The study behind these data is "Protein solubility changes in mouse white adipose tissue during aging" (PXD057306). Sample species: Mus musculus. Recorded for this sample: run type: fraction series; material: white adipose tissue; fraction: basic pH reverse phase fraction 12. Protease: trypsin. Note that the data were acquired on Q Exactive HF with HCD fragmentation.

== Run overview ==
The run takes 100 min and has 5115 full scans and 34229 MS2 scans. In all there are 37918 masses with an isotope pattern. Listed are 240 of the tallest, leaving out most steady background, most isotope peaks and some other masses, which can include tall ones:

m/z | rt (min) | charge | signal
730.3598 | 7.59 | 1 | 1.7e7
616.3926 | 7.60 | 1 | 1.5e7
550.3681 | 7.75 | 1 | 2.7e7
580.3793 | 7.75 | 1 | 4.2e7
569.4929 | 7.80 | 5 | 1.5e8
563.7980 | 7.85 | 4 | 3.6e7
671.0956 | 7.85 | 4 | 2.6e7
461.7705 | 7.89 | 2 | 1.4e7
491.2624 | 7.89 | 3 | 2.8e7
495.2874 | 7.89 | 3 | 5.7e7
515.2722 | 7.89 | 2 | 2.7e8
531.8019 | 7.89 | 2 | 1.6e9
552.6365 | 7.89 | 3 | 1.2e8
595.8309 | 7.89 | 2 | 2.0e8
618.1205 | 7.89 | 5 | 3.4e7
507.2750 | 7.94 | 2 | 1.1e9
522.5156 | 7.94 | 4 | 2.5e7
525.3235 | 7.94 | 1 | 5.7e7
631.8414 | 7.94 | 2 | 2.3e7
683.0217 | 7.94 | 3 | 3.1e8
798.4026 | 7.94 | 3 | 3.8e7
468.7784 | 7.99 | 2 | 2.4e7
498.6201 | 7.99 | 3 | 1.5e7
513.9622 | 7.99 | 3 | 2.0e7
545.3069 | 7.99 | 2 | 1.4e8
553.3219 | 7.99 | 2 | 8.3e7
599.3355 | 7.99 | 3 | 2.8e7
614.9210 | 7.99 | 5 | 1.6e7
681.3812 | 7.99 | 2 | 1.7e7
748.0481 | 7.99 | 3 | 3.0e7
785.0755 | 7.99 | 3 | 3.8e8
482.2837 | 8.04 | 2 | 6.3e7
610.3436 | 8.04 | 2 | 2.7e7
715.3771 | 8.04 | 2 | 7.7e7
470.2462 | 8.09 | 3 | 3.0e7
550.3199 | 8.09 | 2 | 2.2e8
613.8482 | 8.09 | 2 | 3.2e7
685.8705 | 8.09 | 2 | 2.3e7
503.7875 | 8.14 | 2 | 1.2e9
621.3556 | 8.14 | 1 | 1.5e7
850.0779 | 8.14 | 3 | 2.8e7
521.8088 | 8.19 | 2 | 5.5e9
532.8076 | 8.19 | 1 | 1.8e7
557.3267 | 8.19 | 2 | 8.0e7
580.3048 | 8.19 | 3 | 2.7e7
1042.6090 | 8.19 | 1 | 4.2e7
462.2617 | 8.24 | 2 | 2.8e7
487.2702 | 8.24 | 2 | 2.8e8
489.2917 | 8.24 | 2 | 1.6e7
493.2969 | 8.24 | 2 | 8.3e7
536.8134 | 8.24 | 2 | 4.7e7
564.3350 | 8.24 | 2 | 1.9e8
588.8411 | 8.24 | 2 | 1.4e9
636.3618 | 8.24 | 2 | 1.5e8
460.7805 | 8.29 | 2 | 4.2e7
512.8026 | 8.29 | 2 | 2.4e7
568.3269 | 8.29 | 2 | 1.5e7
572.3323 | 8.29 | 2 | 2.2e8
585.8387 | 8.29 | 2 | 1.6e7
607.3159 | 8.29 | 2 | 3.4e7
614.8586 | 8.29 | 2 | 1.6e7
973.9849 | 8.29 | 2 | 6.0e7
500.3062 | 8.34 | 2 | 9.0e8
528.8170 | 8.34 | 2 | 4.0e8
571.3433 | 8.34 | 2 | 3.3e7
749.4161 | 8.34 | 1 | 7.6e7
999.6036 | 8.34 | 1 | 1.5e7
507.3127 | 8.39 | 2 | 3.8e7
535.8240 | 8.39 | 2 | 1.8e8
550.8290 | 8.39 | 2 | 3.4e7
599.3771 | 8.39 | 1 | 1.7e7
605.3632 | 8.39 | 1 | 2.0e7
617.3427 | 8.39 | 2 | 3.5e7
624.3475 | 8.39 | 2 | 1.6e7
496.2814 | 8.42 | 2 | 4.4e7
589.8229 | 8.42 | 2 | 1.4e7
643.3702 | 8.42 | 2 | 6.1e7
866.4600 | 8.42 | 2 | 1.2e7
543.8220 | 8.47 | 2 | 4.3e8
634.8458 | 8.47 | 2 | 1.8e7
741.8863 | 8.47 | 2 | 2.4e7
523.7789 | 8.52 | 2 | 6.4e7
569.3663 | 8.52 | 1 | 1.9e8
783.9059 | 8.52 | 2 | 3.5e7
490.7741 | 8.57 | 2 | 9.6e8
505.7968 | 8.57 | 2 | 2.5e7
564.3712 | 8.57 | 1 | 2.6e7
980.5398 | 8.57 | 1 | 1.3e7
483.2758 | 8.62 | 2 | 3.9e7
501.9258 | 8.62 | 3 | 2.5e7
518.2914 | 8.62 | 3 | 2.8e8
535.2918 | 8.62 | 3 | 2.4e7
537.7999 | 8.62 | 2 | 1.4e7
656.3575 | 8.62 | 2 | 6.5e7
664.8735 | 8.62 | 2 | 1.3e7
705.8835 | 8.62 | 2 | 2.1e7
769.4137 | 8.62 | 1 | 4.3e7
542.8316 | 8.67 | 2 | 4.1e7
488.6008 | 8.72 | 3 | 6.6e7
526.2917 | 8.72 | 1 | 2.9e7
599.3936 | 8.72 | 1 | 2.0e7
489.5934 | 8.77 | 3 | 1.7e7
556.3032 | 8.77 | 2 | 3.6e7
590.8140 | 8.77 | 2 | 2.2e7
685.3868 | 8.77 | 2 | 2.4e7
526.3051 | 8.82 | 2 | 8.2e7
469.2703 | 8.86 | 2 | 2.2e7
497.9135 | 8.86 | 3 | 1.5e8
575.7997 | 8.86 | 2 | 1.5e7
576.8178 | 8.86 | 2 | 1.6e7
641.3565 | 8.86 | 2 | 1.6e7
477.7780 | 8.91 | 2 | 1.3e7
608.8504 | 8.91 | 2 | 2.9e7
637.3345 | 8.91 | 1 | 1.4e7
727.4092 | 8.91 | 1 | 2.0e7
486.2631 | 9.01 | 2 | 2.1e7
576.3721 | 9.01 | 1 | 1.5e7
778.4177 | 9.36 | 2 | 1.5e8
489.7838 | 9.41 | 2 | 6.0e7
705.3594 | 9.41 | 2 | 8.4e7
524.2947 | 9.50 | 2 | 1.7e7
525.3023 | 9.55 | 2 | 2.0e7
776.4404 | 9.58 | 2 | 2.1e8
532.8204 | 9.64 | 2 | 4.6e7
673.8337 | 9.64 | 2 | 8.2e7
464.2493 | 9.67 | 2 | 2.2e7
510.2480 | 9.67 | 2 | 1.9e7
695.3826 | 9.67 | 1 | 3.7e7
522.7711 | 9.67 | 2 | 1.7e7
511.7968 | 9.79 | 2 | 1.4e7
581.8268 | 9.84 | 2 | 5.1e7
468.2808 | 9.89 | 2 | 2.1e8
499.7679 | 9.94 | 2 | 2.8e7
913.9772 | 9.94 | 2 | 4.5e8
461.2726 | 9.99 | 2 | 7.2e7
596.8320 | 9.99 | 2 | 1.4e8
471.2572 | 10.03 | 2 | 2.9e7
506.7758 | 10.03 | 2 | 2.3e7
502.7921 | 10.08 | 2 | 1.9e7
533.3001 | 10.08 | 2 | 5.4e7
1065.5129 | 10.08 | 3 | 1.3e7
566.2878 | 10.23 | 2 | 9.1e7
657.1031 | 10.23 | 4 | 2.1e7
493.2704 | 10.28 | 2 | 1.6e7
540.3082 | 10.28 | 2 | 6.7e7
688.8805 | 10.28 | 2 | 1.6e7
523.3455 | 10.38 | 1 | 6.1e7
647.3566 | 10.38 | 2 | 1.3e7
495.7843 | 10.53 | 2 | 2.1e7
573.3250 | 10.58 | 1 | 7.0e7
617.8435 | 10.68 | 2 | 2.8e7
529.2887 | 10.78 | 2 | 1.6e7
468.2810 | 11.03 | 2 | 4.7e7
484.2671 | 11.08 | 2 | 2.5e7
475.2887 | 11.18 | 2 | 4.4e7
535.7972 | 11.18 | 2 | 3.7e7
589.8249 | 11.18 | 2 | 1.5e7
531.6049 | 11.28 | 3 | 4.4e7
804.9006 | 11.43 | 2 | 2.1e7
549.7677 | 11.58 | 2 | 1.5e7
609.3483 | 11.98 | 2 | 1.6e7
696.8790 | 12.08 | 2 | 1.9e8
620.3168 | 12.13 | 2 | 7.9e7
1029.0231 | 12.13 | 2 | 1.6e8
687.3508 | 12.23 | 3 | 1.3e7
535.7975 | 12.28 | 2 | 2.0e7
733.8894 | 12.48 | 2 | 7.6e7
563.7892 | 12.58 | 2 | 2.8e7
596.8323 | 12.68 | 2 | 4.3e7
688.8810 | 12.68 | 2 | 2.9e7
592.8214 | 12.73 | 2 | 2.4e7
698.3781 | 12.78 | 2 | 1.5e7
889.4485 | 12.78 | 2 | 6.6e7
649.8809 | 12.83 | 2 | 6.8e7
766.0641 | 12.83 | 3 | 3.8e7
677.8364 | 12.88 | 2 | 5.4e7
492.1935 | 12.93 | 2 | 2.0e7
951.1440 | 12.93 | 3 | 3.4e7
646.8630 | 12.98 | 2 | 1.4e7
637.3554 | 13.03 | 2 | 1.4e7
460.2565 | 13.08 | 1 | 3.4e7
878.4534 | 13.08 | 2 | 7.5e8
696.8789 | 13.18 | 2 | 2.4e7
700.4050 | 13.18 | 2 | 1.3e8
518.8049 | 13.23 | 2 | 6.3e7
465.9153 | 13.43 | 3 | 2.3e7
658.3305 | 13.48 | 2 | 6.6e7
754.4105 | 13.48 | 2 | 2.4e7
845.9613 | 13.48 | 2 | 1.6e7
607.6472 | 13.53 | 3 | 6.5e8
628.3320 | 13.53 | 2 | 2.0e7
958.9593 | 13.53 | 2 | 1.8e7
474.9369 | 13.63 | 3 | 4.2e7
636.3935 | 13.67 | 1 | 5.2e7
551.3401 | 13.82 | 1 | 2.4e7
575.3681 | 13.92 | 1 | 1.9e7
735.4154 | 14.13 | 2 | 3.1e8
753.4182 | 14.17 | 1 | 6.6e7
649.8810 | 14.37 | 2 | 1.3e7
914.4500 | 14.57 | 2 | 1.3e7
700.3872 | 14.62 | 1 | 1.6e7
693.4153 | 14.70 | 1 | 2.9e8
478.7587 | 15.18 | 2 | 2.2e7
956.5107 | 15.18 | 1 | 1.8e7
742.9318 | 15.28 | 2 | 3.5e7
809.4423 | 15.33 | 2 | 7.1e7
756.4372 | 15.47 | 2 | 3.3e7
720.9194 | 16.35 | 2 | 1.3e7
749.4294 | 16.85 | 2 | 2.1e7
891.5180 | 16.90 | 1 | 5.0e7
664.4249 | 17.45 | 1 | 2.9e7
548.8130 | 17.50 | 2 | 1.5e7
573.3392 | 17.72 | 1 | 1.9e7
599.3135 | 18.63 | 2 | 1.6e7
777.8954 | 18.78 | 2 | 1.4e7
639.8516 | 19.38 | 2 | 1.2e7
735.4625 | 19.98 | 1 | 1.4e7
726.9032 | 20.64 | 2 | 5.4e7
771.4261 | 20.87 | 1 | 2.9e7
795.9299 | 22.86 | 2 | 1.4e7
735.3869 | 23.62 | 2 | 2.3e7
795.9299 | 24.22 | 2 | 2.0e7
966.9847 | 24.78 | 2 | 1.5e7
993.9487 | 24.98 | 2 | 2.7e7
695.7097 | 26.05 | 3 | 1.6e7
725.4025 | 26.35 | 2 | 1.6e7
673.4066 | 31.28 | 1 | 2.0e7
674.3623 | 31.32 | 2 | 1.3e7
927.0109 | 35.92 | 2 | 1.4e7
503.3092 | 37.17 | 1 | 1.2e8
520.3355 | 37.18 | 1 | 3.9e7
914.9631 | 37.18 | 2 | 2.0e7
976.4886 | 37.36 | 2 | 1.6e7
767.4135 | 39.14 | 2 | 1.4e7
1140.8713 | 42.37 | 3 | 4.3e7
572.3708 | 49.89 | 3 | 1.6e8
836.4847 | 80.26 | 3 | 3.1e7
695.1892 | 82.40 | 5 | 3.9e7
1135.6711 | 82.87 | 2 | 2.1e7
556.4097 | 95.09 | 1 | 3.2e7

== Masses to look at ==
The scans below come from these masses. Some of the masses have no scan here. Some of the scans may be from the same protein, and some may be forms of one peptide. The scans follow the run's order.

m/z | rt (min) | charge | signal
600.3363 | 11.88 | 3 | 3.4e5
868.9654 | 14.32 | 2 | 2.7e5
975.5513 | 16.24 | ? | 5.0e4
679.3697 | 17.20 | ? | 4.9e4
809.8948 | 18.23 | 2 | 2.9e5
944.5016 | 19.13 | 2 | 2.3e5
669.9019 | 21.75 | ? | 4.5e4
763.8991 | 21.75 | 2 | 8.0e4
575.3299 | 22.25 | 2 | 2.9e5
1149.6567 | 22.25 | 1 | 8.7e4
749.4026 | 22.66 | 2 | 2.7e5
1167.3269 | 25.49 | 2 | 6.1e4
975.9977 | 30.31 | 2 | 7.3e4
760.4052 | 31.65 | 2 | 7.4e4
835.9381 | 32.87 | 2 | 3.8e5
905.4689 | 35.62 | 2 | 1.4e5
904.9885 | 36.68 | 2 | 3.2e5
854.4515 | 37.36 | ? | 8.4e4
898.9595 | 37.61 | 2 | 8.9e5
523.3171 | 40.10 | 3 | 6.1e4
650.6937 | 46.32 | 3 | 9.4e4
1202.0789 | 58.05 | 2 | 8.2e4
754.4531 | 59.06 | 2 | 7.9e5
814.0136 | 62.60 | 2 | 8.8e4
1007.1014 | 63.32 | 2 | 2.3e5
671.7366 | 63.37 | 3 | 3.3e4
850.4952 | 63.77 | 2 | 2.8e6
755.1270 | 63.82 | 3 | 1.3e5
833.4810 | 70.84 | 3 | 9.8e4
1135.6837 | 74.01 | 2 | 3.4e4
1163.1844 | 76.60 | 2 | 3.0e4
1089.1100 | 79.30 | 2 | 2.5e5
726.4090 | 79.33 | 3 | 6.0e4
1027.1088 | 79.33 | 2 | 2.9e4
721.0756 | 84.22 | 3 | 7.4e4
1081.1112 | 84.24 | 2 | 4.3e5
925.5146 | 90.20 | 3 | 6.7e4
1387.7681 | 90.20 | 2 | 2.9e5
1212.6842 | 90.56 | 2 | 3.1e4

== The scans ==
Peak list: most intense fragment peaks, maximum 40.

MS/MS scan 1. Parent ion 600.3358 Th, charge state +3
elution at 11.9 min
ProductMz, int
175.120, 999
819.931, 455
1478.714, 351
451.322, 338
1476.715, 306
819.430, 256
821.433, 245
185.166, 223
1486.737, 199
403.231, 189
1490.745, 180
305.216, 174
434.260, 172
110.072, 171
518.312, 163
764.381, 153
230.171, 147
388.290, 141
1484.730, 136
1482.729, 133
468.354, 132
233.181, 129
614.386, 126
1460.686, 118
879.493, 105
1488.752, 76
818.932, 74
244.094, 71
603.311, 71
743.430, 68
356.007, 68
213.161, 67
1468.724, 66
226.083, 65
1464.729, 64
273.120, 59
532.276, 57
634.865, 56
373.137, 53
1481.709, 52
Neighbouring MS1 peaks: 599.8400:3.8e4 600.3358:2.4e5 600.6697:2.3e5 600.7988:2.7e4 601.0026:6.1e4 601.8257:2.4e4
Proposed peptide: (+304.21)-ETNDK(+304.21)AELDR 0.99
From: Protein Red (Ik, Q9Z1M8)
Fragment ions: 175.120 y(1), 403.231 y(3), 532.276 y(4), 603.311 y(5), 518.312 y(6) 2+, 434.260 b(1), 764.381 b(4), 273.120 y(2)-NH3, 305.216 whole tag

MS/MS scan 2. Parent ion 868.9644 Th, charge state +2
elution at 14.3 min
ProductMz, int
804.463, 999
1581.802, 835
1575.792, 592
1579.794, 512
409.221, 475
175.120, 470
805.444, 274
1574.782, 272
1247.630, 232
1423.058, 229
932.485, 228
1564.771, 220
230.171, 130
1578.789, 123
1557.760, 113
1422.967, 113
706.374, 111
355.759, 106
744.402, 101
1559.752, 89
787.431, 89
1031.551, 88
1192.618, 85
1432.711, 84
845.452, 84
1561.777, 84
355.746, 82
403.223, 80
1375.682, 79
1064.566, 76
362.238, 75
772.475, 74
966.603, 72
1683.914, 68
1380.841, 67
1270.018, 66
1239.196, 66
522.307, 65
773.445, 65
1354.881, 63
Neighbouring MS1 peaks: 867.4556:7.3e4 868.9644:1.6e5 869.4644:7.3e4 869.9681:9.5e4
Proposed peptide: (+304.21)-GQSEVSTAQLQER 0.99
From: Growth arrest-specific protein 6 (Gas6, Q61592)
Fragment ions: 175.120 y(1), 744.402 y(6), 845.452 y(7), 932.485 y(8), 1031.551 y(9), 1247.630 y(11), 1375.682 y(12), 362.238 b(1), 706.374 b(4), 805.444 b(5), 1064.566 b(8), 1192.618 b(9), 787.431 b(5)-H2O

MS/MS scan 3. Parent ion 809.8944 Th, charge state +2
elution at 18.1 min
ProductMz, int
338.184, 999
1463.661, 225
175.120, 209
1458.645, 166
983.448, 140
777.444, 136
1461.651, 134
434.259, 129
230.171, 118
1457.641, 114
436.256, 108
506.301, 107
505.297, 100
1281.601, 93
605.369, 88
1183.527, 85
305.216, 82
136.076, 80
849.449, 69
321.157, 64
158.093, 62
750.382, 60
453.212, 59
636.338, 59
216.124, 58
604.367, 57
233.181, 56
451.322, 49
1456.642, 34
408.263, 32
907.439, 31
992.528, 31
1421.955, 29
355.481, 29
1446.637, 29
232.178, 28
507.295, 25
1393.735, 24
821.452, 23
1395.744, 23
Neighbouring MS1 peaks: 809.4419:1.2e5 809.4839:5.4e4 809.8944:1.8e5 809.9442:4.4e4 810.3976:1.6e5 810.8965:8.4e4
Proposed peptide: (+304.21)-MAEGGVTSEDYR 0.99
From: Ataxin-3 (Atxn3, Q9CVD2)
Fragment ions: 175.120 y(1), 338.184 y(2), 453.212 y(3), 983.448 y(9), 1183.527 y(11), 436.256 b(1), 507.295 b(2), 636.338 b(3), 750.382 b(5), 849.449 b(6), 1281.601 b(10), 158.093 y(1)-NH3, 321.157 y(2)-NH3, 408.263 a(1), 821.452 a(6), 136.076 imm Y, 305.216 whole tag

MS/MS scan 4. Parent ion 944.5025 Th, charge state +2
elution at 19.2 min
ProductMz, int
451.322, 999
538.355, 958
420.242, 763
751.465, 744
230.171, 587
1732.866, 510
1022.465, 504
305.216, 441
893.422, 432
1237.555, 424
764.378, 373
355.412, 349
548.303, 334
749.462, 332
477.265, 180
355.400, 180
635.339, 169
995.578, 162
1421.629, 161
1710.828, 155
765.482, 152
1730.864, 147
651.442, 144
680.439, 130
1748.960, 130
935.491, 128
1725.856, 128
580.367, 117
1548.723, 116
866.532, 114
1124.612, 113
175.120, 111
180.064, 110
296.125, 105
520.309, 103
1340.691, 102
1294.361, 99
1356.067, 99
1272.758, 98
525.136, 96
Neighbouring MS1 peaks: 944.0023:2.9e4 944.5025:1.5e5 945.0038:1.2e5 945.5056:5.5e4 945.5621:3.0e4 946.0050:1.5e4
Proposed peptide: (+304.21)-DGASEEETNLSK(+304.21) 0.99
From: Carboxylesterase 1D (Ces1d, Q8VCT4)
Fragment ions: 451.322 y(1), 538.355 y(2), 651.442 y(3), 765.482 y(4), 866.532 y(5), 995.578 y(6), 1124.612 y(7), 1340.691 y(9), 420.242 b(1), 477.265 b(2), 548.303 b(3), 635.339 b(4), 764.378 b(5), 893.422 b(6), 1022.465 b(7), 1237.555 b(9), 520.309 a(3), 935.491 parent-H2O 2+, 305.216 whole tag

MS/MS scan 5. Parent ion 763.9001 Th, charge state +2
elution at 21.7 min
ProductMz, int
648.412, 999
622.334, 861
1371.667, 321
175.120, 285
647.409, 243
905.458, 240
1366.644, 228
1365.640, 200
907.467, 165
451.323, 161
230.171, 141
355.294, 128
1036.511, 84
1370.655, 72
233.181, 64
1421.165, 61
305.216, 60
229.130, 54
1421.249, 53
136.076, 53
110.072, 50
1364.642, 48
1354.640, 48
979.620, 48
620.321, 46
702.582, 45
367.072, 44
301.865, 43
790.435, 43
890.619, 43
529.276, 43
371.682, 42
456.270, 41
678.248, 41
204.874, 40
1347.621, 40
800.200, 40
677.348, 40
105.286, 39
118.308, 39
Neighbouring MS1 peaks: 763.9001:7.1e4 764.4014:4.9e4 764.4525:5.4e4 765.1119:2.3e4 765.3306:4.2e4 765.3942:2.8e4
Proposed peptide: (+304.21)-GEEGLDYGGVAR 0.99
From: E3 ubiquitin-protein ligase Itchy (Itch, Q8C863) (or a close relative)
Fragment ions: 175.120 y(1), 622.334 y(6), 907.467 y(9), 1036.511 y(10), 620.321 b(3), 677.348 b(4), 790.435 b(5), 905.458 b(6), 229.130 y(2)-NH3, 136.076 imm Y, 305.216 whole tag

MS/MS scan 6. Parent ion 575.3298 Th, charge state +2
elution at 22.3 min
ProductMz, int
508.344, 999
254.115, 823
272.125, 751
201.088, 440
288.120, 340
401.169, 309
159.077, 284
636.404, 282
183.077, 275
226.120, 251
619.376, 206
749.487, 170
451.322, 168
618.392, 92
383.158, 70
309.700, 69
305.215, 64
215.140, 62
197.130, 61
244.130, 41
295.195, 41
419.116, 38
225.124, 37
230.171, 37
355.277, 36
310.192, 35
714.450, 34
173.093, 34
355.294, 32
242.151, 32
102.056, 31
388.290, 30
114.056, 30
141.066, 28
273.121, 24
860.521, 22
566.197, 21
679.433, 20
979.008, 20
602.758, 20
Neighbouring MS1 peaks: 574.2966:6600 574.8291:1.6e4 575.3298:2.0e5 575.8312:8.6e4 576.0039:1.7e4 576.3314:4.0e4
Proposed peptide: (+42.01)-ASAELQGK(+304.21) 0.99
From: Protein phosphatase 1 regulatory subunit 21 (Ppp1r21, Q3TDD9)
Fragment ions: 451.322 y(1), 508.344 y(2), 636.404 y(3), 749.487 y(4), 114.056 b(1), 201.088 b(2), 272.125 b(3), 401.169 b(4), 618.392 y(3)-H2O, 619.376 y(3)-NH3, 860.521 y(5)-H2O, 183.077 b(2)-H2O, 254.115 b(3)-H2O, 383.158 b(4)-H2O, 173.093 a(2), 244.130 a(3), 141.066 int(SA-H2O), 159.077 int(SA), 242.151 int(LQ), 288.120 int(SAE), 102.056 imm E, 305.215 whole tag

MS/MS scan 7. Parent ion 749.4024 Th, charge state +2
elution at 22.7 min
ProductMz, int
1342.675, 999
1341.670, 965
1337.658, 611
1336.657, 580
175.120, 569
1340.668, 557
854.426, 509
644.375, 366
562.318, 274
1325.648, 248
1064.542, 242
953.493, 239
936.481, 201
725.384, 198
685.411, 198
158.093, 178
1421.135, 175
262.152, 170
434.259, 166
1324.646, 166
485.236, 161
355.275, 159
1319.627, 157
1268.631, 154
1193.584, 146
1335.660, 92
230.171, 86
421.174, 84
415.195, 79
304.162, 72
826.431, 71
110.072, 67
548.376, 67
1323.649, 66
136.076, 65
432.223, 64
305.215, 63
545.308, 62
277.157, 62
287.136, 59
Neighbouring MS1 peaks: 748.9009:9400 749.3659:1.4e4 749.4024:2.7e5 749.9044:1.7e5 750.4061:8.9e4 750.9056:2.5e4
Proposed peptide: (+304.21)-EQYEVLQER 0.99
From: Microtubule-actin cross-linking factor 1, isoforms 1/2/3/4 (Macf1, Q9QXZ0)
Fragment ions: 175.120 y(1), 304.162 y(2), 432.223 y(3), 545.308 y(4), 644.375 y(5), 936.481 y(7), 1064.542 y(8), 434.259 b(1), 562.318 b(2), 725.384 b(3), 854.426 b(4), 953.493 b(5), 158.093 y(1)-NH3, 287.136 y(2)-NH3, 415.195 y(3)-NH3, 826.431 a(4), 421.174 int(QYE), 136.076 imm Y, 305.215 whole tag

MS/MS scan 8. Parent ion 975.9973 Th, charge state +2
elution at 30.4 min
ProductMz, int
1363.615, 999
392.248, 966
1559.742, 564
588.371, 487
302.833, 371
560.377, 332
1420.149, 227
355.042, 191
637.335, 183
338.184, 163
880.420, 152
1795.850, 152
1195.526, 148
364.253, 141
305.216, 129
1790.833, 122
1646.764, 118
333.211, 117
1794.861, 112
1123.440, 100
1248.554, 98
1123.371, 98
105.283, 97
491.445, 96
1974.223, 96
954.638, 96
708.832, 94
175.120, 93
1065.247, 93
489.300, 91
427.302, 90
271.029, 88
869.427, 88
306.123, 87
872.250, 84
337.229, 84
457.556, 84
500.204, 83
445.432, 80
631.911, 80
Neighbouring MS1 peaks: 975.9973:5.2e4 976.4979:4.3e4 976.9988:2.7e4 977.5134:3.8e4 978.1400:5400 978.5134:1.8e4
Proposed peptide: (+304.21)-SPVPAGEEGGELGEYR 0.99
From: Vam6/Vps39-like protein (Vps39, Q8R5L3)
Fragment ions: 175.120 y(1), 338.184 y(2), 637.335 y(5), 880.420 y(8), 1195.526 y(11), 1363.615 y(13), 1559.742 y(15), 392.248 b(1), 489.300 b(2), 588.371 b(3), 1248.554 y(12)-H2O, 364.253 a(1), 560.377 a(3), 305.216 whole tag

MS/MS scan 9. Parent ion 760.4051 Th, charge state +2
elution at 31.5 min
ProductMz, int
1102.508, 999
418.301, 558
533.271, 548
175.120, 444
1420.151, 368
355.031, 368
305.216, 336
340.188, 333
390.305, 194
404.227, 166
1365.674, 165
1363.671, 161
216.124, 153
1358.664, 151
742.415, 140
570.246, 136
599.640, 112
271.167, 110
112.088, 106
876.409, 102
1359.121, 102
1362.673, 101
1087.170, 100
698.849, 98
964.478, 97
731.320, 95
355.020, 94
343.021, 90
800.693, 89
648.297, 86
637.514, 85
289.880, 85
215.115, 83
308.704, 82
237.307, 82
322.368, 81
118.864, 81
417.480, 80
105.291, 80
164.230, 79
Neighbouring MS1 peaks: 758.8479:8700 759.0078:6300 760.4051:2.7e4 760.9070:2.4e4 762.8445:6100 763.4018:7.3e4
Proposed peptide: (+304.21)-IPEDLDETAGR 0.99
From: MORC family CW-type zinc finger protein 3 (Morc3, F7BJB9)
Fragment ions: 175.120 y(1), 404.227 y(4), 533.271 y(5), 648.297 y(6), 876.409 y(8), 1102.508 y(10), 418.301 b(1), 215.115 y(2)-NH3, 390.305 a(1), 570.246 int(PEDLD), 112.088 imm R-NH3, 305.216 whole tag

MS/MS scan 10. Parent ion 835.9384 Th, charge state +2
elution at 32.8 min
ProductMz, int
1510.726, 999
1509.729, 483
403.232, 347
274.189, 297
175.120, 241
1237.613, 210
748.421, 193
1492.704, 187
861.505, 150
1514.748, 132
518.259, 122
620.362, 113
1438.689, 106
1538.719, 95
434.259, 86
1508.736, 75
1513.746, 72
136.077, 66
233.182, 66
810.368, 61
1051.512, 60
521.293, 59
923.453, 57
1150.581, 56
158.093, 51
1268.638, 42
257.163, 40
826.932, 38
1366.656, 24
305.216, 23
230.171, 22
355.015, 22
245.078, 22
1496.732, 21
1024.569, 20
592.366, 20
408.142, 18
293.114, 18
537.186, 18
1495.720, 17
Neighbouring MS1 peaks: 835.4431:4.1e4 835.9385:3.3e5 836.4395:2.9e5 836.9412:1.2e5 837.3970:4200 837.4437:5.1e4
Proposed peptide: (+304.21)-ESVQLYEDEVR 0.99
From: Synemin (Synm, Q70IV5)
Fragment ions: 175.120 y(1), 274.189 y(2), 403.232 y(3), 518.259 y(4), 810.368 y(6), 923.453 y(7), 1051.512 y(8), 1150.581 y(9), 1237.613 y(10), 434.259 b(1), 521.293 b(2), 620.362 b(3), 748.421 b(4), 861.505 b(5), 1024.569 b(6), 1268.638 b(8), 158.093 y(1)-NH3, 257.163 y(2)-NH3, 592.366 a(3), 826.932 parent-H2O 2+, 245.078 int(ED), 293.114 int(YE), 408.142 int(YED), 537.186 int(YEDE), 136.077 imm Y, 305.216 whole tag

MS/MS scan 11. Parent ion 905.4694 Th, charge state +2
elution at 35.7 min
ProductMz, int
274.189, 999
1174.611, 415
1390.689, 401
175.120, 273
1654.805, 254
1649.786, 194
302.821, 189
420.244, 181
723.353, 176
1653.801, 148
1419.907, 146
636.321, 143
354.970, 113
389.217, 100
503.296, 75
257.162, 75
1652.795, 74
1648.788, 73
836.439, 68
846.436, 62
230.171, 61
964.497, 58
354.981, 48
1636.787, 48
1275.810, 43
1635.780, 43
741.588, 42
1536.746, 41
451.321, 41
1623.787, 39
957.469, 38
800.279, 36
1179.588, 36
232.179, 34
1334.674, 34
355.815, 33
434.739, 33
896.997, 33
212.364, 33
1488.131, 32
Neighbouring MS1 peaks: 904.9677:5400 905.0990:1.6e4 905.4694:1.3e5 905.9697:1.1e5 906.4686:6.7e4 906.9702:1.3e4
Proposed peptide: (+304.21)-DTDSLQSQIEDVR 0.99
From: Microtubule-actin cross-linking factor 1, isoforms 1/2/3/4 (Macf1, Q9QXZ0)
Fragment ions: 175.120 y(1), 274.189 y(2), 389.217 y(3), 846.436 y(7), 1174.611 y(10), 1390.689 y(12), 420.244 b(1), 636.321 b(3), 723.353 b(4), 836.439 b(5), 964.497 b(6), 1179.588 b(8), 1536.746 b(11), 257.162 y(2)-NH3, 957.469 y(8)-NH3

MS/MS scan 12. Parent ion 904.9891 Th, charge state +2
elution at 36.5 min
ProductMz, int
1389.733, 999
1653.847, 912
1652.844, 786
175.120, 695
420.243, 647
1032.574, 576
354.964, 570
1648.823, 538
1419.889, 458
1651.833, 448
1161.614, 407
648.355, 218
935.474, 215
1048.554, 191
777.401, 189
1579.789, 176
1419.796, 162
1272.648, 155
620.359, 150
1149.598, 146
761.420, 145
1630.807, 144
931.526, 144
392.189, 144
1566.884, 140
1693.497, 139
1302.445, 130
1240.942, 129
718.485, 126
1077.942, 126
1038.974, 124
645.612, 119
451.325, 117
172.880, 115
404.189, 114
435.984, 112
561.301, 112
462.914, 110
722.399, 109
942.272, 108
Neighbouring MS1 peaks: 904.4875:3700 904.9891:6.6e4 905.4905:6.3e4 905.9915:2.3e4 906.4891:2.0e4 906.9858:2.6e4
Proposed peptide: (+304.21)-DVEETGITVASVER 0.99
From: Zinc finger CCCH domain-containing protein 15 (Zc3h15, Q3TIV5)
Fragment ions: 175.120 y(1), 561.301 y(5), 761.420 y(7), 931.526 y(9), 1032.574 y(10), 1161.614 y(11), 1389.733 y(13), 420.243 b(1), 648.355 b(3), 777.401 b(4), 935.474 b(6), 1048.554 b(7), 1149.598 b(8), 1272.648 y(12)-H2O, 620.359 a(3)

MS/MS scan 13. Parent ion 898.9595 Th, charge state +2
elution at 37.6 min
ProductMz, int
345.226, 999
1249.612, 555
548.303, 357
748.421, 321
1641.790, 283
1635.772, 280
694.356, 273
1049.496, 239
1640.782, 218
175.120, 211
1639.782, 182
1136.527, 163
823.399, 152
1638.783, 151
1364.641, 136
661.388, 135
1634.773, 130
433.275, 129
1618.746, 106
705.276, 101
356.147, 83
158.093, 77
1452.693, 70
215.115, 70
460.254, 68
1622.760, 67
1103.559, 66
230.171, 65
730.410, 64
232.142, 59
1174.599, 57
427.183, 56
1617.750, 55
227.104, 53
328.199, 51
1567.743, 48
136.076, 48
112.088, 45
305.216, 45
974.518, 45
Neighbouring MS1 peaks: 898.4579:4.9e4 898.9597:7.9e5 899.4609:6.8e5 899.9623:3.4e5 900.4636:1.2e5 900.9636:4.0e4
Proposed peptide: (+304.21)-QDLSPEEAYDLGR 0.99
From: Proteasome subunit beta type-8 (Psmb8, P28063)
Fragment ions: 175.120 y(1), 232.142 y(2), 345.226 y(3), 460.254 y(4), 694.356 y(6), 823.399 y(7), 1049.496 y(9), 1136.527 y(10), 1249.612 y(11), 1364.641 y(12), 433.275 b(1), 548.303 b(2), 661.388 b(3), 748.421 b(4), 974.518 b(6), 1103.559 b(7), 1174.599 b(8), 1452.693 b(10), 158.093 y(1)-NH3, 215.115 y(2)-NH3, 328.199 y(3)-NH3, 730.410 b(4)-H2O, 227.104 int(PE), 356.147 int(PEE), 427.183 int(PEEA), 705.276 int(PEEAYD), 112.088 imm R-NH3, 136.076 imm Y, 305.216 whole tag

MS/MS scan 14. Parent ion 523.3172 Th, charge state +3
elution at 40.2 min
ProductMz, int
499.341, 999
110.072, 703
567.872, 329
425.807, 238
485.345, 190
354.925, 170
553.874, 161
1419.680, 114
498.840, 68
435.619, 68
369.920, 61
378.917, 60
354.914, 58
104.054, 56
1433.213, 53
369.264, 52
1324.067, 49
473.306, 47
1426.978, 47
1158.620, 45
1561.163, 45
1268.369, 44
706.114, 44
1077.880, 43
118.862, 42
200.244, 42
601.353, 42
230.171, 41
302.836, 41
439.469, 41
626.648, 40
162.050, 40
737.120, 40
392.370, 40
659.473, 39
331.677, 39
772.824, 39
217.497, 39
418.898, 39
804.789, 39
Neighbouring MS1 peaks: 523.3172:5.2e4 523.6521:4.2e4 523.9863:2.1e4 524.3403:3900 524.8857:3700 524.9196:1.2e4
Proposed peptide: (+304.21)-K(+304.21)LFHLGMN 0.75
From: Sulfide:quinone oxidoreductase, mitochondrial (Sqor, Q9R112), if the peptide is right
Fragment ions: 369.264 b(1) 2+, 425.807 b(2) 2+, 499.341 b(3) 2+, 567.872 b(4) 2+, 104.054 imm M, 110.072 imm H

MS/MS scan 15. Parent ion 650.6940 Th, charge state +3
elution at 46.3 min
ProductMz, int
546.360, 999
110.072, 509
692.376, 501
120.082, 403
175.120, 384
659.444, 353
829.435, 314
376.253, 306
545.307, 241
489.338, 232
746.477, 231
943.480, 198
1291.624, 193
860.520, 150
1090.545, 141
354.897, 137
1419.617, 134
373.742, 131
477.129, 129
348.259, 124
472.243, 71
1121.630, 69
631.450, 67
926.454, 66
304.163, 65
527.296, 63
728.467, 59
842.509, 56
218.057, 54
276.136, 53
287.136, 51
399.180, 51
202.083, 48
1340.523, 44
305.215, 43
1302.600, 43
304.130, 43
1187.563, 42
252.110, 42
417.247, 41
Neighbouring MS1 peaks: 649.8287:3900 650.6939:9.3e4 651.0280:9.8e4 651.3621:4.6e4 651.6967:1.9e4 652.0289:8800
Proposed peptide: (+304.21)-ALGISNFNHFQIER 0.99
From: Aldo-keto reductase family 1 member B7 (Akr1b7, P21300)
Fragment ions: 175.120 y(1), 304.163 y(2), 417.247 y(3), 545.307 y(4), 692.376 y(5), 829.435 y(6), 943.480 y(7), 472.243 y(7) 2+, 1090.545 y(8), 1291.624 y(10), 376.253 b(1), 489.338 b(2), 546.360 b(3), 659.444 b(4), 746.477 b(5), 860.520 b(6), 1121.630 b(8), 287.136 y(2)-NH3, 527.296 y(4)-H2O, 926.454 y(7)-NH3, 1187.563 y(9)-NH3, 728.467 b(5)-H2O, 842.509 b(6)-H2O, 348.259 a(1), 631.450 a(4), 202.083 int(SN), 252.110 int(NH), 276.136 int(FQ), 399.180 int(FNH), 110.072 imm H, 120.082 imm F, 305.215 whole tag

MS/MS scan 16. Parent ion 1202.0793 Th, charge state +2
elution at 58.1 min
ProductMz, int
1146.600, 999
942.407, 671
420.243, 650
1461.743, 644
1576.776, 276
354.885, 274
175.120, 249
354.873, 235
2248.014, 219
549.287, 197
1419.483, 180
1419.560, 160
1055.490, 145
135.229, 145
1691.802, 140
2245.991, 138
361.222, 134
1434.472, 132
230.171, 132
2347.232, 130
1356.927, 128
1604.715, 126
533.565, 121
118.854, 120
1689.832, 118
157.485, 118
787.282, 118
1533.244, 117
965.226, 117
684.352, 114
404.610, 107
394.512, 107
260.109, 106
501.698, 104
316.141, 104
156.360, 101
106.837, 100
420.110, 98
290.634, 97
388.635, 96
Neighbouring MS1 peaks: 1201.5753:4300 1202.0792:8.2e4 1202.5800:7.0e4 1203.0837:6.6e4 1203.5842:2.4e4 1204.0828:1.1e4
Proposed peptide: (+304.21)-DEYDDLSDLNAVQMESVR 0.99
From: Membrane-associated progesterone receptor component 2 (Pgrmc2, Q80UU9)
Fragment ions: 175.120 y(1), 361.222 y(3), 1146.600 y(10), 1461.743 y(13), 1576.776 y(14), 1691.802 y(15), 420.243 b(1), 549.287 b(2), 942.407 b(5), 1055.490 b(6), 684.352 a(3), 260.109 int(QM)

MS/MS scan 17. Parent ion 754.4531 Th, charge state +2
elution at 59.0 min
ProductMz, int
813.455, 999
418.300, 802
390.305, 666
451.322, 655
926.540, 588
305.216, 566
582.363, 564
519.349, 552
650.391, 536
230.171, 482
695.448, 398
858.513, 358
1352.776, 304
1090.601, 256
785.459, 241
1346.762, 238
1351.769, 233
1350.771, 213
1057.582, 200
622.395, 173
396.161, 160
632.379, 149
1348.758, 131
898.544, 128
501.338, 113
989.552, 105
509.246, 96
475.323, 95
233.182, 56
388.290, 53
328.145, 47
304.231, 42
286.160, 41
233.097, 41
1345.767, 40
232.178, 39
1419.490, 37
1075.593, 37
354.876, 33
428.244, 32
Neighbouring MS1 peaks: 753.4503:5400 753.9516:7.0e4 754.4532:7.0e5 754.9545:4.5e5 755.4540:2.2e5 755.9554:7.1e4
Proposed peptide: (+304.21)-ITMYLMK(+304.21) 0.99
From: Sulfide:quinone oxidoreductase, mitochondrial (Sqor, Q9R112)
Fragment ions: 451.322 y(1), 582.363 y(2), 695.448 y(3), 858.513 y(4), 989.552 y(5), 1090.601 y(6), 418.300 b(1), 519.349 b(2), 650.391 b(3), 813.455 b(4), 926.540 b(5), 1057.582 b(6), 501.338 b(2)-H2O, 632.379 b(3)-H2O, 390.305 a(1), 622.395 a(3), 785.459 a(4), 898.544 a(5), 233.097 int(TM), 396.161 int(TMY), 509.246 int(TMYL), 305.216 whole tag

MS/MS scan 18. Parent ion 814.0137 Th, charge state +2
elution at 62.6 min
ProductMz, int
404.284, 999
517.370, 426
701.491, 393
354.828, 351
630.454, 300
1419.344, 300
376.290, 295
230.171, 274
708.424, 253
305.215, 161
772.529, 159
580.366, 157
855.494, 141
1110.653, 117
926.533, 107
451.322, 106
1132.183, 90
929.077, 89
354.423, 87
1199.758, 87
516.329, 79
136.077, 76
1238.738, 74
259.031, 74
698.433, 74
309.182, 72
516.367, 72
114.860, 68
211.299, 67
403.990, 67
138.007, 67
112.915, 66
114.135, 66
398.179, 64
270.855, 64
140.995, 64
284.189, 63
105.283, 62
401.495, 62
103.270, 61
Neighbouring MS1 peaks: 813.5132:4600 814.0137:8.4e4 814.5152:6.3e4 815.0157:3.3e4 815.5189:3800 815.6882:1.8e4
Proposed peptide: (+304.21)-VLLAAFQEK(+304.21) 0.99
From: Protein mono-ADP-ribosyltransferase PARP9 (Parp9, Q8CAS9)
Fragment ions: 451.322 y(1), 580.366 y(2), 708.424 y(3), 855.494 y(4), 926.533 y(5), 1110.653 y(7), 404.284 b(1), 517.370 b(2), 630.454 b(3), 701.491 b(4), 772.529 b(5), 376.290 a(1), 305.215 whole tag

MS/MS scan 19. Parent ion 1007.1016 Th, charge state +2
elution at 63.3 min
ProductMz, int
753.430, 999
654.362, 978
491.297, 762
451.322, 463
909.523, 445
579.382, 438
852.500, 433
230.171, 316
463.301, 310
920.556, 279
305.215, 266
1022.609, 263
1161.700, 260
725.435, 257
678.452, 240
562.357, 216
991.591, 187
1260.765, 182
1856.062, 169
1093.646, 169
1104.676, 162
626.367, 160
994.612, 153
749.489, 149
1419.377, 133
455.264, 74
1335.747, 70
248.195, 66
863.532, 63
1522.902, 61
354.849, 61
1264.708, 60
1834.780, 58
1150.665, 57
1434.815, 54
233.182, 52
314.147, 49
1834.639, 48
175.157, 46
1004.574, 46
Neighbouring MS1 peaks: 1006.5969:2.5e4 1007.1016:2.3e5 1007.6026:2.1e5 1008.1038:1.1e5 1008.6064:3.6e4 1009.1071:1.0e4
Proposed peptide: (+304.21)-WYVVGLAGNAVQK(+304.21) 0.99
From: Neutrophil gelatinase-associated lipocalin (Lcn2, P11672)
Fragment ions: 451.322 y(1), 579.382 y(2), 678.452 y(3), 749.489 y(4), 863.532 y(5), 920.556 y(6), 991.591 y(7), 1104.676 y(8), 1161.700 y(9), 1260.765 y(10), 1522.902 y(12), 491.297 b(1), 654.362 b(2), 753.430 b(3), 852.500 b(4), 909.523 b(5), 1022.609 b(6), 1093.646 b(7), 1150.665 b(8), 1264.708 b(9), 1335.747 b(10), 1434.815 b(11), 562.357 y(2)-NH3, 463.301 a(1), 626.367 a(2), 725.435 a(3), 994.612 a(6), 314.147 int(AGNA), 305.215 whole tag

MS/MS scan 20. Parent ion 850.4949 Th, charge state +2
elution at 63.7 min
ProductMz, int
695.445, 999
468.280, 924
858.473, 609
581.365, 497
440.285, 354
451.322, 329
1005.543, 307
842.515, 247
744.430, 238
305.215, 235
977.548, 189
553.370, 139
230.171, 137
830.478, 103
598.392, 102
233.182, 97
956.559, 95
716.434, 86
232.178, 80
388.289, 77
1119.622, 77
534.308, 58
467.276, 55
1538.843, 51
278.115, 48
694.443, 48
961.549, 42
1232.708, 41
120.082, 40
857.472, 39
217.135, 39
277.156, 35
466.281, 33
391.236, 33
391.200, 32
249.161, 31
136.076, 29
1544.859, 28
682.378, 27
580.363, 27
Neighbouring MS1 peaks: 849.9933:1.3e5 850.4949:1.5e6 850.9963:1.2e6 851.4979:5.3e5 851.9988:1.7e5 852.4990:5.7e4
Proposed peptide: (+304.21)-YIYNFPFK(+304.21) 0.99
From: Ecto-ADP-ribosyltransferase 3 (Art3, Q8R2G4)
Fragment ions: 451.322 y(1), 598.392 y(2), 695.445 y(3), 842.515 y(4), 956.559 y(5), 1119.622 y(6), 1232.708 y(7), 468.280 b(1), 581.365 b(2), 744.430 b(3), 858.473 b(4), 1005.543 b(5), 440.285 a(1), 553.370 a(2), 716.434 a(3), 830.478 a(4), 977.548 a(5), 249.161 int(IY-CO), 277.156 int(IY), 278.115 int(YN), 391.200 int(IYN), 120.082 imm F, 136.076 imm Y, 305.215 whole tag

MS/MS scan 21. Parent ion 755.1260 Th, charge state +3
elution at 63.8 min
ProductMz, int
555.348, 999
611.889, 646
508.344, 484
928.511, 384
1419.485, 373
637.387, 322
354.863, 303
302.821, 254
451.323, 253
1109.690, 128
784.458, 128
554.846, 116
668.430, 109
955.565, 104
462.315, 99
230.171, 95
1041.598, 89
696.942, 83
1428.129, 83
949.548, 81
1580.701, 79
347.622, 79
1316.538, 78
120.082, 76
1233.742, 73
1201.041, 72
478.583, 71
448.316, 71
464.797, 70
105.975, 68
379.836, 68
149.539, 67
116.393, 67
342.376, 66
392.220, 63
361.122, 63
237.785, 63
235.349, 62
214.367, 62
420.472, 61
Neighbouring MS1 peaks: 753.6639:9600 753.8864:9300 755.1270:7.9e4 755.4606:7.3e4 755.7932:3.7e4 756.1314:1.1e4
Proposed peptide: (+304.21)-K(+304.21)SVADLLGSFEGK(+304.21) 0.99
From: Coiled-coil domain-containing protein 80 (Ccdc80, Q8R2G6)
Fragment ions: 451.323 y(1), 508.344 y(2), 637.387 y(3), 784.458 y(4), 928.511 y(6), 1041.598 y(7), 462.315 b(3) 2+, 1109.690 b(5), 555.348 b(5) 2+, 611.889 b(6) 2+, 668.430 b(7) 2+, 696.942 b(8) 2+, 120.082 imm F

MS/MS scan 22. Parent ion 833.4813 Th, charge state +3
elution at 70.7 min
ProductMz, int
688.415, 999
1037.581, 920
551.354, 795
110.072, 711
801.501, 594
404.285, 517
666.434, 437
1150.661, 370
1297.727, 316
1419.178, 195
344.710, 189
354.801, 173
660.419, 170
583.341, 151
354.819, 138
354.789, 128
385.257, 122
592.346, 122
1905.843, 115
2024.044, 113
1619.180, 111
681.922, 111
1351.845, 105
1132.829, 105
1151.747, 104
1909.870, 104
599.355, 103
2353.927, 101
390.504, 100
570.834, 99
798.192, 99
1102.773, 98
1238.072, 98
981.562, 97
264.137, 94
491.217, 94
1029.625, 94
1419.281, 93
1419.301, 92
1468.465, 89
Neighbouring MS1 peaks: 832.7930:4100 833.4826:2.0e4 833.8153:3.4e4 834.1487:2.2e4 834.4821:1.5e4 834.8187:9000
Proposed peptide: (+304.21)-VFHLPTTTFIGGQEPALPLR 0.90
From: 2-oxoglutarate dehydrogenase complex component E1 (Ogdh, Q60597)
Fragment ions: 385.257 y(3), 666.434 y(6), 1037.581 y(10), 1150.661 y(11), 1297.727 y(12), 404.285 b(1), 551.354 b(2), 688.415 b(3), 344.710 b(3) 2+, 801.501 b(4), 592.346 b(8)-H2O 2+, 660.419 a(3), 110.072 imm H

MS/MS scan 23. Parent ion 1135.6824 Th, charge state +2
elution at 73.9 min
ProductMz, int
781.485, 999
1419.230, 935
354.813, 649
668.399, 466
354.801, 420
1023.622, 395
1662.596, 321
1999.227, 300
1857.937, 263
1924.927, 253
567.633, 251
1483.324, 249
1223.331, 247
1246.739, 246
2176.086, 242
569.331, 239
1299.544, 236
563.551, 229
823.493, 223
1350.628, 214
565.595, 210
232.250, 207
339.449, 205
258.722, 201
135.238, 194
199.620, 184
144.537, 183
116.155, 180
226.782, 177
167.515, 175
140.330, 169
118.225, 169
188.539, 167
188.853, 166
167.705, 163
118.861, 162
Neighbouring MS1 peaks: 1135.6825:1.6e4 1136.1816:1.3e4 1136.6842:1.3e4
Proposed peptide: (+304.21)-YTVLPQQIPSFLQK(+304.21) 0.90
From: Gamma-tubulin complex component 2 (Tubgcp2, Q921G8)
Fragment ions: 1023.622 y(6), 569.331 b(2), 668.399 b(3), 781.485 b(4), 1246.739 y(8)-H2O

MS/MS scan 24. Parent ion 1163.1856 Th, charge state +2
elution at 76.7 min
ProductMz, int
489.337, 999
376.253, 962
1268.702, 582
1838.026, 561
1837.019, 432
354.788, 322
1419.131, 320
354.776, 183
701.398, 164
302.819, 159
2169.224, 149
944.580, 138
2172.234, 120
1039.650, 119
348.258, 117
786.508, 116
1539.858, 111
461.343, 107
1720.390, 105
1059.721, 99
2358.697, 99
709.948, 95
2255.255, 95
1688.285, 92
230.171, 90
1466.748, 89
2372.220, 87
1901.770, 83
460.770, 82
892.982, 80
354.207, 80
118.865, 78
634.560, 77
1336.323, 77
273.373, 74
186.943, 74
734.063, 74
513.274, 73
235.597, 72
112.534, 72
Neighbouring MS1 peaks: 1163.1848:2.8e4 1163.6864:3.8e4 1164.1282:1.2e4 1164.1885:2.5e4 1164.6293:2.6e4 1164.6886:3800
Proposed peptide: (+304.21)-ALPSLASLPALASQPALASSR 0.90
From: TBC1 domain family member 4 (Tbc1d4, Q8BYJ6)
Fragment ions: 701.398 y(7), 1268.702 y(13), 1539.858 y(16), 1837.019 y(19), 376.253 b(1), 489.337 b(2), 786.508 b(5), 944.580 b(7), 1039.650 b(8)-H2O, 348.258 a(1), 461.343 a(2), 1838.026 y(19) iso1

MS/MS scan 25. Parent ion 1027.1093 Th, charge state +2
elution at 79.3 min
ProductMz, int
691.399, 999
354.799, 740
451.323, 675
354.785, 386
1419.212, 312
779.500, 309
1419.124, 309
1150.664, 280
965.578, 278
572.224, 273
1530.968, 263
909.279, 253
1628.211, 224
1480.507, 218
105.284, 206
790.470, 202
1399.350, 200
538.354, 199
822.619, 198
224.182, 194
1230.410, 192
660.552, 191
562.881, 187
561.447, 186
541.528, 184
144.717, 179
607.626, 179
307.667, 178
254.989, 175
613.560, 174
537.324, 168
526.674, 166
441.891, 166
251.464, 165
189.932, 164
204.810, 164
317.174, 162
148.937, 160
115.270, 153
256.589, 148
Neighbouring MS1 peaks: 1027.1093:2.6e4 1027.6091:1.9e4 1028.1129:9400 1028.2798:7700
Proposed peptide: (+304.21)-DSLAVLGQWIQSK(+304.21) 0.99
From: Metalloendopeptidase OMA1, mitochondrial (Oma1, Q9D8H7)
Fragment ions: 451.323 y(1), 538.354 y(2), 779.500 y(4), 965.578 y(5), 1150.664 y(7), 691.399 b(4), 790.470 b(5)

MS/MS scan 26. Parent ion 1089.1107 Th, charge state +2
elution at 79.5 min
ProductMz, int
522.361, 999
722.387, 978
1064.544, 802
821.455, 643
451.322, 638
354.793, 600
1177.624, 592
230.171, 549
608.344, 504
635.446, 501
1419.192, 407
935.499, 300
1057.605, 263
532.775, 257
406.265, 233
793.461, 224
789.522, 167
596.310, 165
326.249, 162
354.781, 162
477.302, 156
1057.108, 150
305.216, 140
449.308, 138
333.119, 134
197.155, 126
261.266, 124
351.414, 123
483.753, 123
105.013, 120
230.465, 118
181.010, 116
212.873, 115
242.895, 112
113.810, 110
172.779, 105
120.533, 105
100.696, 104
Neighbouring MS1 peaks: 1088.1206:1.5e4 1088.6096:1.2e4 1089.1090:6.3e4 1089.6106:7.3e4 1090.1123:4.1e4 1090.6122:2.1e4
Proposed peptide: (+304.21)-TAMNVNEIFM(+15.99)AIAK(+304.21) 0.99
From: Ras-related protein Rab-5C (Rab5c, P35278)
Fragment ions: 451.322 y(1), 522.361 y(2), 635.446 y(3), 406.265 b(1), 477.302 b(2), 608.344 b(3), 722.387 b(4), 821.455 b(5), 935.499 b(6), 1064.544 b(7), 1177.624 b(8), 789.522 y(5)-CH4SO, 449.308 a(2), 793.461 a(5), 1057.108 parent-CH4SO 2+, 305.216 whole tag, 1057.605 parent-CH4SO 2+ iso1

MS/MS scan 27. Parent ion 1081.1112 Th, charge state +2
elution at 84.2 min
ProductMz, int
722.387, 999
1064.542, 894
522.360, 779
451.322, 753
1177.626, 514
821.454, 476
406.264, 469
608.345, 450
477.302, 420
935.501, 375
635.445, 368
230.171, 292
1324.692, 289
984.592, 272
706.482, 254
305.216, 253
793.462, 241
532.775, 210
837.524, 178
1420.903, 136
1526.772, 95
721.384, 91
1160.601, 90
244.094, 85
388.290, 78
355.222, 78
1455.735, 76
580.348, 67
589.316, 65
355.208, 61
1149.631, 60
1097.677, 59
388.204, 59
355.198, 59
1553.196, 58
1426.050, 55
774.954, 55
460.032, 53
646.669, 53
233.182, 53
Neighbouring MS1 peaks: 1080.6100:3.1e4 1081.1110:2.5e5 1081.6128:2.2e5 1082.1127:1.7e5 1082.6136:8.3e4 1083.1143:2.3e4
Compared with scan 26, the neutral mass is about 16.00 Da lighter. Shared peaks include that scan's b(4), b(5), b(6), b(7), b(8), y(1), y(2) and y(3).
Proposed peptide: (+304.21)-TAMNVNEIFMAIAK(+304.21) 0.99
From: Ras-related protein Rab-5C (Rab5c, P35278)
Fragment ions: 451.322 y(1), 522.360 y(2), 635.445 y(3), 706.482 y(4), 837.524 y(5), 984.592 y(6), 1097.677 y(7), 406.264 b(1), 477.302 b(2), 608.345 b(3), 722.387 b(4), 821.454 b(5), 935.501 b(6), 1064.542 b(7), 1177.626 b(8), 1324.692 b(9), 1455.735 b(10), 1526.772 b(11), 1160.601 b(8)-NH3, 580.348 a(3), 793.462 a(5), 1149.631 a(8), 244.094 int(NE), 305.216 whole tag

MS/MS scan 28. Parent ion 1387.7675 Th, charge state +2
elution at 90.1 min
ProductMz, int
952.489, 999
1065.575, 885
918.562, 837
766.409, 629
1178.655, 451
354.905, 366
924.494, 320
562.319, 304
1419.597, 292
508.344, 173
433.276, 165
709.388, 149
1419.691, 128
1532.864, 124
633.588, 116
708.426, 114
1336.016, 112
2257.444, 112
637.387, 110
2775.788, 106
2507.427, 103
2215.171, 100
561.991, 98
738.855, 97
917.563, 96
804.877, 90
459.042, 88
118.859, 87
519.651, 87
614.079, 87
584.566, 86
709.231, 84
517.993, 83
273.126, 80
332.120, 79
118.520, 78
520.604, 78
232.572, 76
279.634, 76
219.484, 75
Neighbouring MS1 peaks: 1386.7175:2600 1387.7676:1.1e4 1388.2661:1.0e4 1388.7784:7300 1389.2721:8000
Proposed peptide: (+304.21)-QEFGWIIPTLM(+15.99)GYPLAEGK(+304.21) 0.99
From: Carboxylesterase 1D (Ces1d, Q8VCT4)
Fragment ions: 508.344 y(2), 637.387 y(3), 708.426 y(4), 918.562 y(6), 433.276 b(1), 562.319 b(2), 709.388 b(3), 766.409 b(4), 952.489 b(5), 1065.575 b(6), 1178.655 b(7), 1532.864 y(12)-CH4SO, 924.494 a(5)

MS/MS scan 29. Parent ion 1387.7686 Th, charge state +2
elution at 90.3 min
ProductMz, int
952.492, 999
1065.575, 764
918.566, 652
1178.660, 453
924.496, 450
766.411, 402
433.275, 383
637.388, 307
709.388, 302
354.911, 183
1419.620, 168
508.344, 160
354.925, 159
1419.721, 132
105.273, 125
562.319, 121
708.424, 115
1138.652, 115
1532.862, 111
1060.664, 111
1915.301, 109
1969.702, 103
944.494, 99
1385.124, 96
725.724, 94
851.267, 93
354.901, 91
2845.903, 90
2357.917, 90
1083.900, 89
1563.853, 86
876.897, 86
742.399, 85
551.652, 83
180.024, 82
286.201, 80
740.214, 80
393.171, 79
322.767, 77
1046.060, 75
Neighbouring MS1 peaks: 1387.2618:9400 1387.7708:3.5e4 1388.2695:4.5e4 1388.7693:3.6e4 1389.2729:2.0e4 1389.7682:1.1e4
Same precursor as scan 28 and at about the same time. Shared peaks include scan 28's b(4), b(5), b(6), b(7), y(2), y(3), y(4) and y(6).
Proposed peptide: (+304.21)-QEFGWIIPTLM(+15.99)GYPLAEGK(+304.21) 0.99
From: Carboxylesterase 1D (Ces1d, Q8VCT4)
Fragment ions: 508.344 y(2), 637.388 y(3), 708.424 y(4), 918.566 y(6), 1138.652 y(8), 433.275 b(1), 562.319 b(2), 709.388 b(3), 766.411 b(4), 952.492 b(5), 1065.575 b(6), 1178.660 b(7), 924.496 a(5)

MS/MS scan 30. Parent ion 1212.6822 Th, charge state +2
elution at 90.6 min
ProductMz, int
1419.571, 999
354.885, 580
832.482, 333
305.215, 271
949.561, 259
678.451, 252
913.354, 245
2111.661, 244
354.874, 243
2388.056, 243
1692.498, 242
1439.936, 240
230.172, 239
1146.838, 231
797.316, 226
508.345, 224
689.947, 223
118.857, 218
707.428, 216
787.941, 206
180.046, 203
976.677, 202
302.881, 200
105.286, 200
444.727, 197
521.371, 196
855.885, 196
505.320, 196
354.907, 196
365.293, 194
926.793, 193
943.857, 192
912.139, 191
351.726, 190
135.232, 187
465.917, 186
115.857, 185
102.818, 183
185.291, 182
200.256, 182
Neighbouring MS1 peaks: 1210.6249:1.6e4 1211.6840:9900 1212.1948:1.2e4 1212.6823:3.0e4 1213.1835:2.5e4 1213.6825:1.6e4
Proposed peptide: (+304.21)-TTSLELFMYLNEVAGK(+304.21) 0.90
From: Argininosuccinate synthase (Ass1, P16460)
Fragment ions: 508.345 y(2), 678.451 y(4), 707.428 b(4), 949.561 b(6), 305.215 whole tag

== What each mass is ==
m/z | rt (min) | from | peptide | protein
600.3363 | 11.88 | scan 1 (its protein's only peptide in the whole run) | (+304.21)-ETNDK(+304.21)AELDR | Ik (rests on one peptide)
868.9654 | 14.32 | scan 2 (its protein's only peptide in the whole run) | (+304.21)-GQSEVSTAQLQER | Gas6 (rests on one peptide)
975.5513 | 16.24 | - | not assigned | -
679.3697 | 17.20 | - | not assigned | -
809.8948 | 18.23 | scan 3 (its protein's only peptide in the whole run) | (+304.21)-MAEGGVTSEDYR | Atxn3 (rests on one peptide)
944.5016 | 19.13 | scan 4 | (+304.21)-DGASEEETNLSK(+304.21) | Ces1d
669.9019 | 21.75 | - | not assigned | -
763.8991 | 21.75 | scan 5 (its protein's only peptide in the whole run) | (+304.21)-GEEGLDYGGVAR | Itch (or a close relative) (rests on one peptide)
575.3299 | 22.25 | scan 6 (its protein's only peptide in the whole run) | (+42.01)-ASAELQGK(+304.21) | Ppp1r21 (rests on one peptide)
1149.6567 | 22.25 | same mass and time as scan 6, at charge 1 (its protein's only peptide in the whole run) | (+42.01)-ASAELQGK(+304.21) | Ppp1r21 (rests on one peptide)
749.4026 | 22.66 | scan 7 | (+304.21)-EQYEVLQER | Macf1
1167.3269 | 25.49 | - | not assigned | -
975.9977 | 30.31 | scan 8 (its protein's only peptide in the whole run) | (+304.21)-SPVPAGEEGGELGEYR | Vps39 (rests on one peptide)
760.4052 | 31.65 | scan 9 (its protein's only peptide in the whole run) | (+304.21)-IPEDLDETAGR | Morc3 (rests on one peptide)
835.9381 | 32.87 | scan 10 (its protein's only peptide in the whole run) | (+304.21)-ESVQLYEDEVR | Synm (rests on one peptide)
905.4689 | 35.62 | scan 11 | (+304.21)-DTDSLQSQIEDVR | Macf1
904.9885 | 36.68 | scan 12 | (+304.21)-DVEETGITVASVER | Zc3h15
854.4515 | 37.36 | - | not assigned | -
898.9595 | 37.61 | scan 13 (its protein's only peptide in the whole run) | (+304.21)-QDLSPEEAYDLGR | Psmb8 (rests on one peptide)
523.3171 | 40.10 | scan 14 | (+304.21)-K(+304.21)LFHLGMN (uncertain) | Sqor, if the peptide is right
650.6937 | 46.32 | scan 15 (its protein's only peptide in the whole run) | (+304.21)-ALGISNFNHFQIER | Akr1b7 (rests on one peptide)
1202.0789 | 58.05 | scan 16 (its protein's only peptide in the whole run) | (+304.21)-DEYDDLSDLNAVQMESVR | Pgrmc2 (rests on one peptide)
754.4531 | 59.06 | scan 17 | (+304.21)-ITMYLMK(+304.21) | Sqor
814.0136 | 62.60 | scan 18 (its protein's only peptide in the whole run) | (+304.21)-VLLAAFQEK(+304.21) | Parp9 (rests on one peptide)
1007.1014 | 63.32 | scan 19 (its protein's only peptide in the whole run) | (+304.21)-WYVVGLAGNAVQK(+304.21) | Lcn2 (rests on one peptide)
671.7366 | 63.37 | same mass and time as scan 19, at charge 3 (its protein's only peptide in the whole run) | (+304.21)-WYVVGLAGNAVQK(+304.21) | Lcn2 (rests on one peptide)
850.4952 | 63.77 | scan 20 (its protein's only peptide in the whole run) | (+304.21)-YIYNFPFK(+304.21) | Art3 (rests on one peptide)
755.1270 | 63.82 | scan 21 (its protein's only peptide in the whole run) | (+304.21)-K(+304.21)SVADLLGSFEGK(+304.21) | Ccdc80 (rests on one peptide)
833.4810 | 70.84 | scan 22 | (+304.21)-VFHLPTTTFIGGQEPALPLR | Ogdh
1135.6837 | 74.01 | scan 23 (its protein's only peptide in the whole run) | (+304.21)-YTVLPQQIPSFLQK(+304.21) | Tubgcp2 (rests on one peptide)
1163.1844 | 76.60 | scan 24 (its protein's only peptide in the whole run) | (+304.21)-ALPSLASLPALASQPALASSR | Tbc1d4 (rests on one peptide)
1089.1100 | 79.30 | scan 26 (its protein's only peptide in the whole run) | (+304.21)-TAMNVNEIFM(+15.99)AIAK(+304.21) | Rab5c (rests on one peptide)
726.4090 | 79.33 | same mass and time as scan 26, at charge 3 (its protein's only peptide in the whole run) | (+304.21)-TAMNVNEIFM(+15.99)AIAK(+304.21) | Rab5c (rests on one peptide)
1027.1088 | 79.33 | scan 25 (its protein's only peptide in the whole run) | (+304.21)-DSLAVLGQWIQSK(+304.21) | Oma1 (rests on one peptide)
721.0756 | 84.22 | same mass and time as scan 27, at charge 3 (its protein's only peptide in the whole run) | (+304.21)-TAMNVNEIFMAIAK(+304.21) | Rab5c (rests on one peptide)
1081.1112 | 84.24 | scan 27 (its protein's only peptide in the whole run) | (+304.21)-TAMNVNEIFMAIAK(+304.21) | Rab5c (rests on one peptide)
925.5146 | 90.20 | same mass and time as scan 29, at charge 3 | (+304.21)-QEFGWIIPTLM(+15.99)GYPLAEGK(+304.21) | Ces1d
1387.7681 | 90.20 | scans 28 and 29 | (+304.21)-QEFGWIIPTLM(+15.99)GYPLAEGK(+304.21) | Ces1d
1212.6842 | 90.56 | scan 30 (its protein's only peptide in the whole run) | (+304.21)-TTSLELFMYLNEVAGK(+304.21) | Ass1 (rests on one peptide)

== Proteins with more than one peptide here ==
- Scans 4, 28 and 29: 2 peptides of Carboxylesterase 1D (Ces1d, Q8VCT4). These scans cover residues 352-370 and 481-492 of its 565 residues.
- Scans 7 and 11: 2 peptides of Microtubule-actin cross-linking factor 1, isoforms 1/2/3/4 (Macf1, Q9QXZ0). These scans cover residues 3669-3677 and 5115-5127 of its 7354 residues.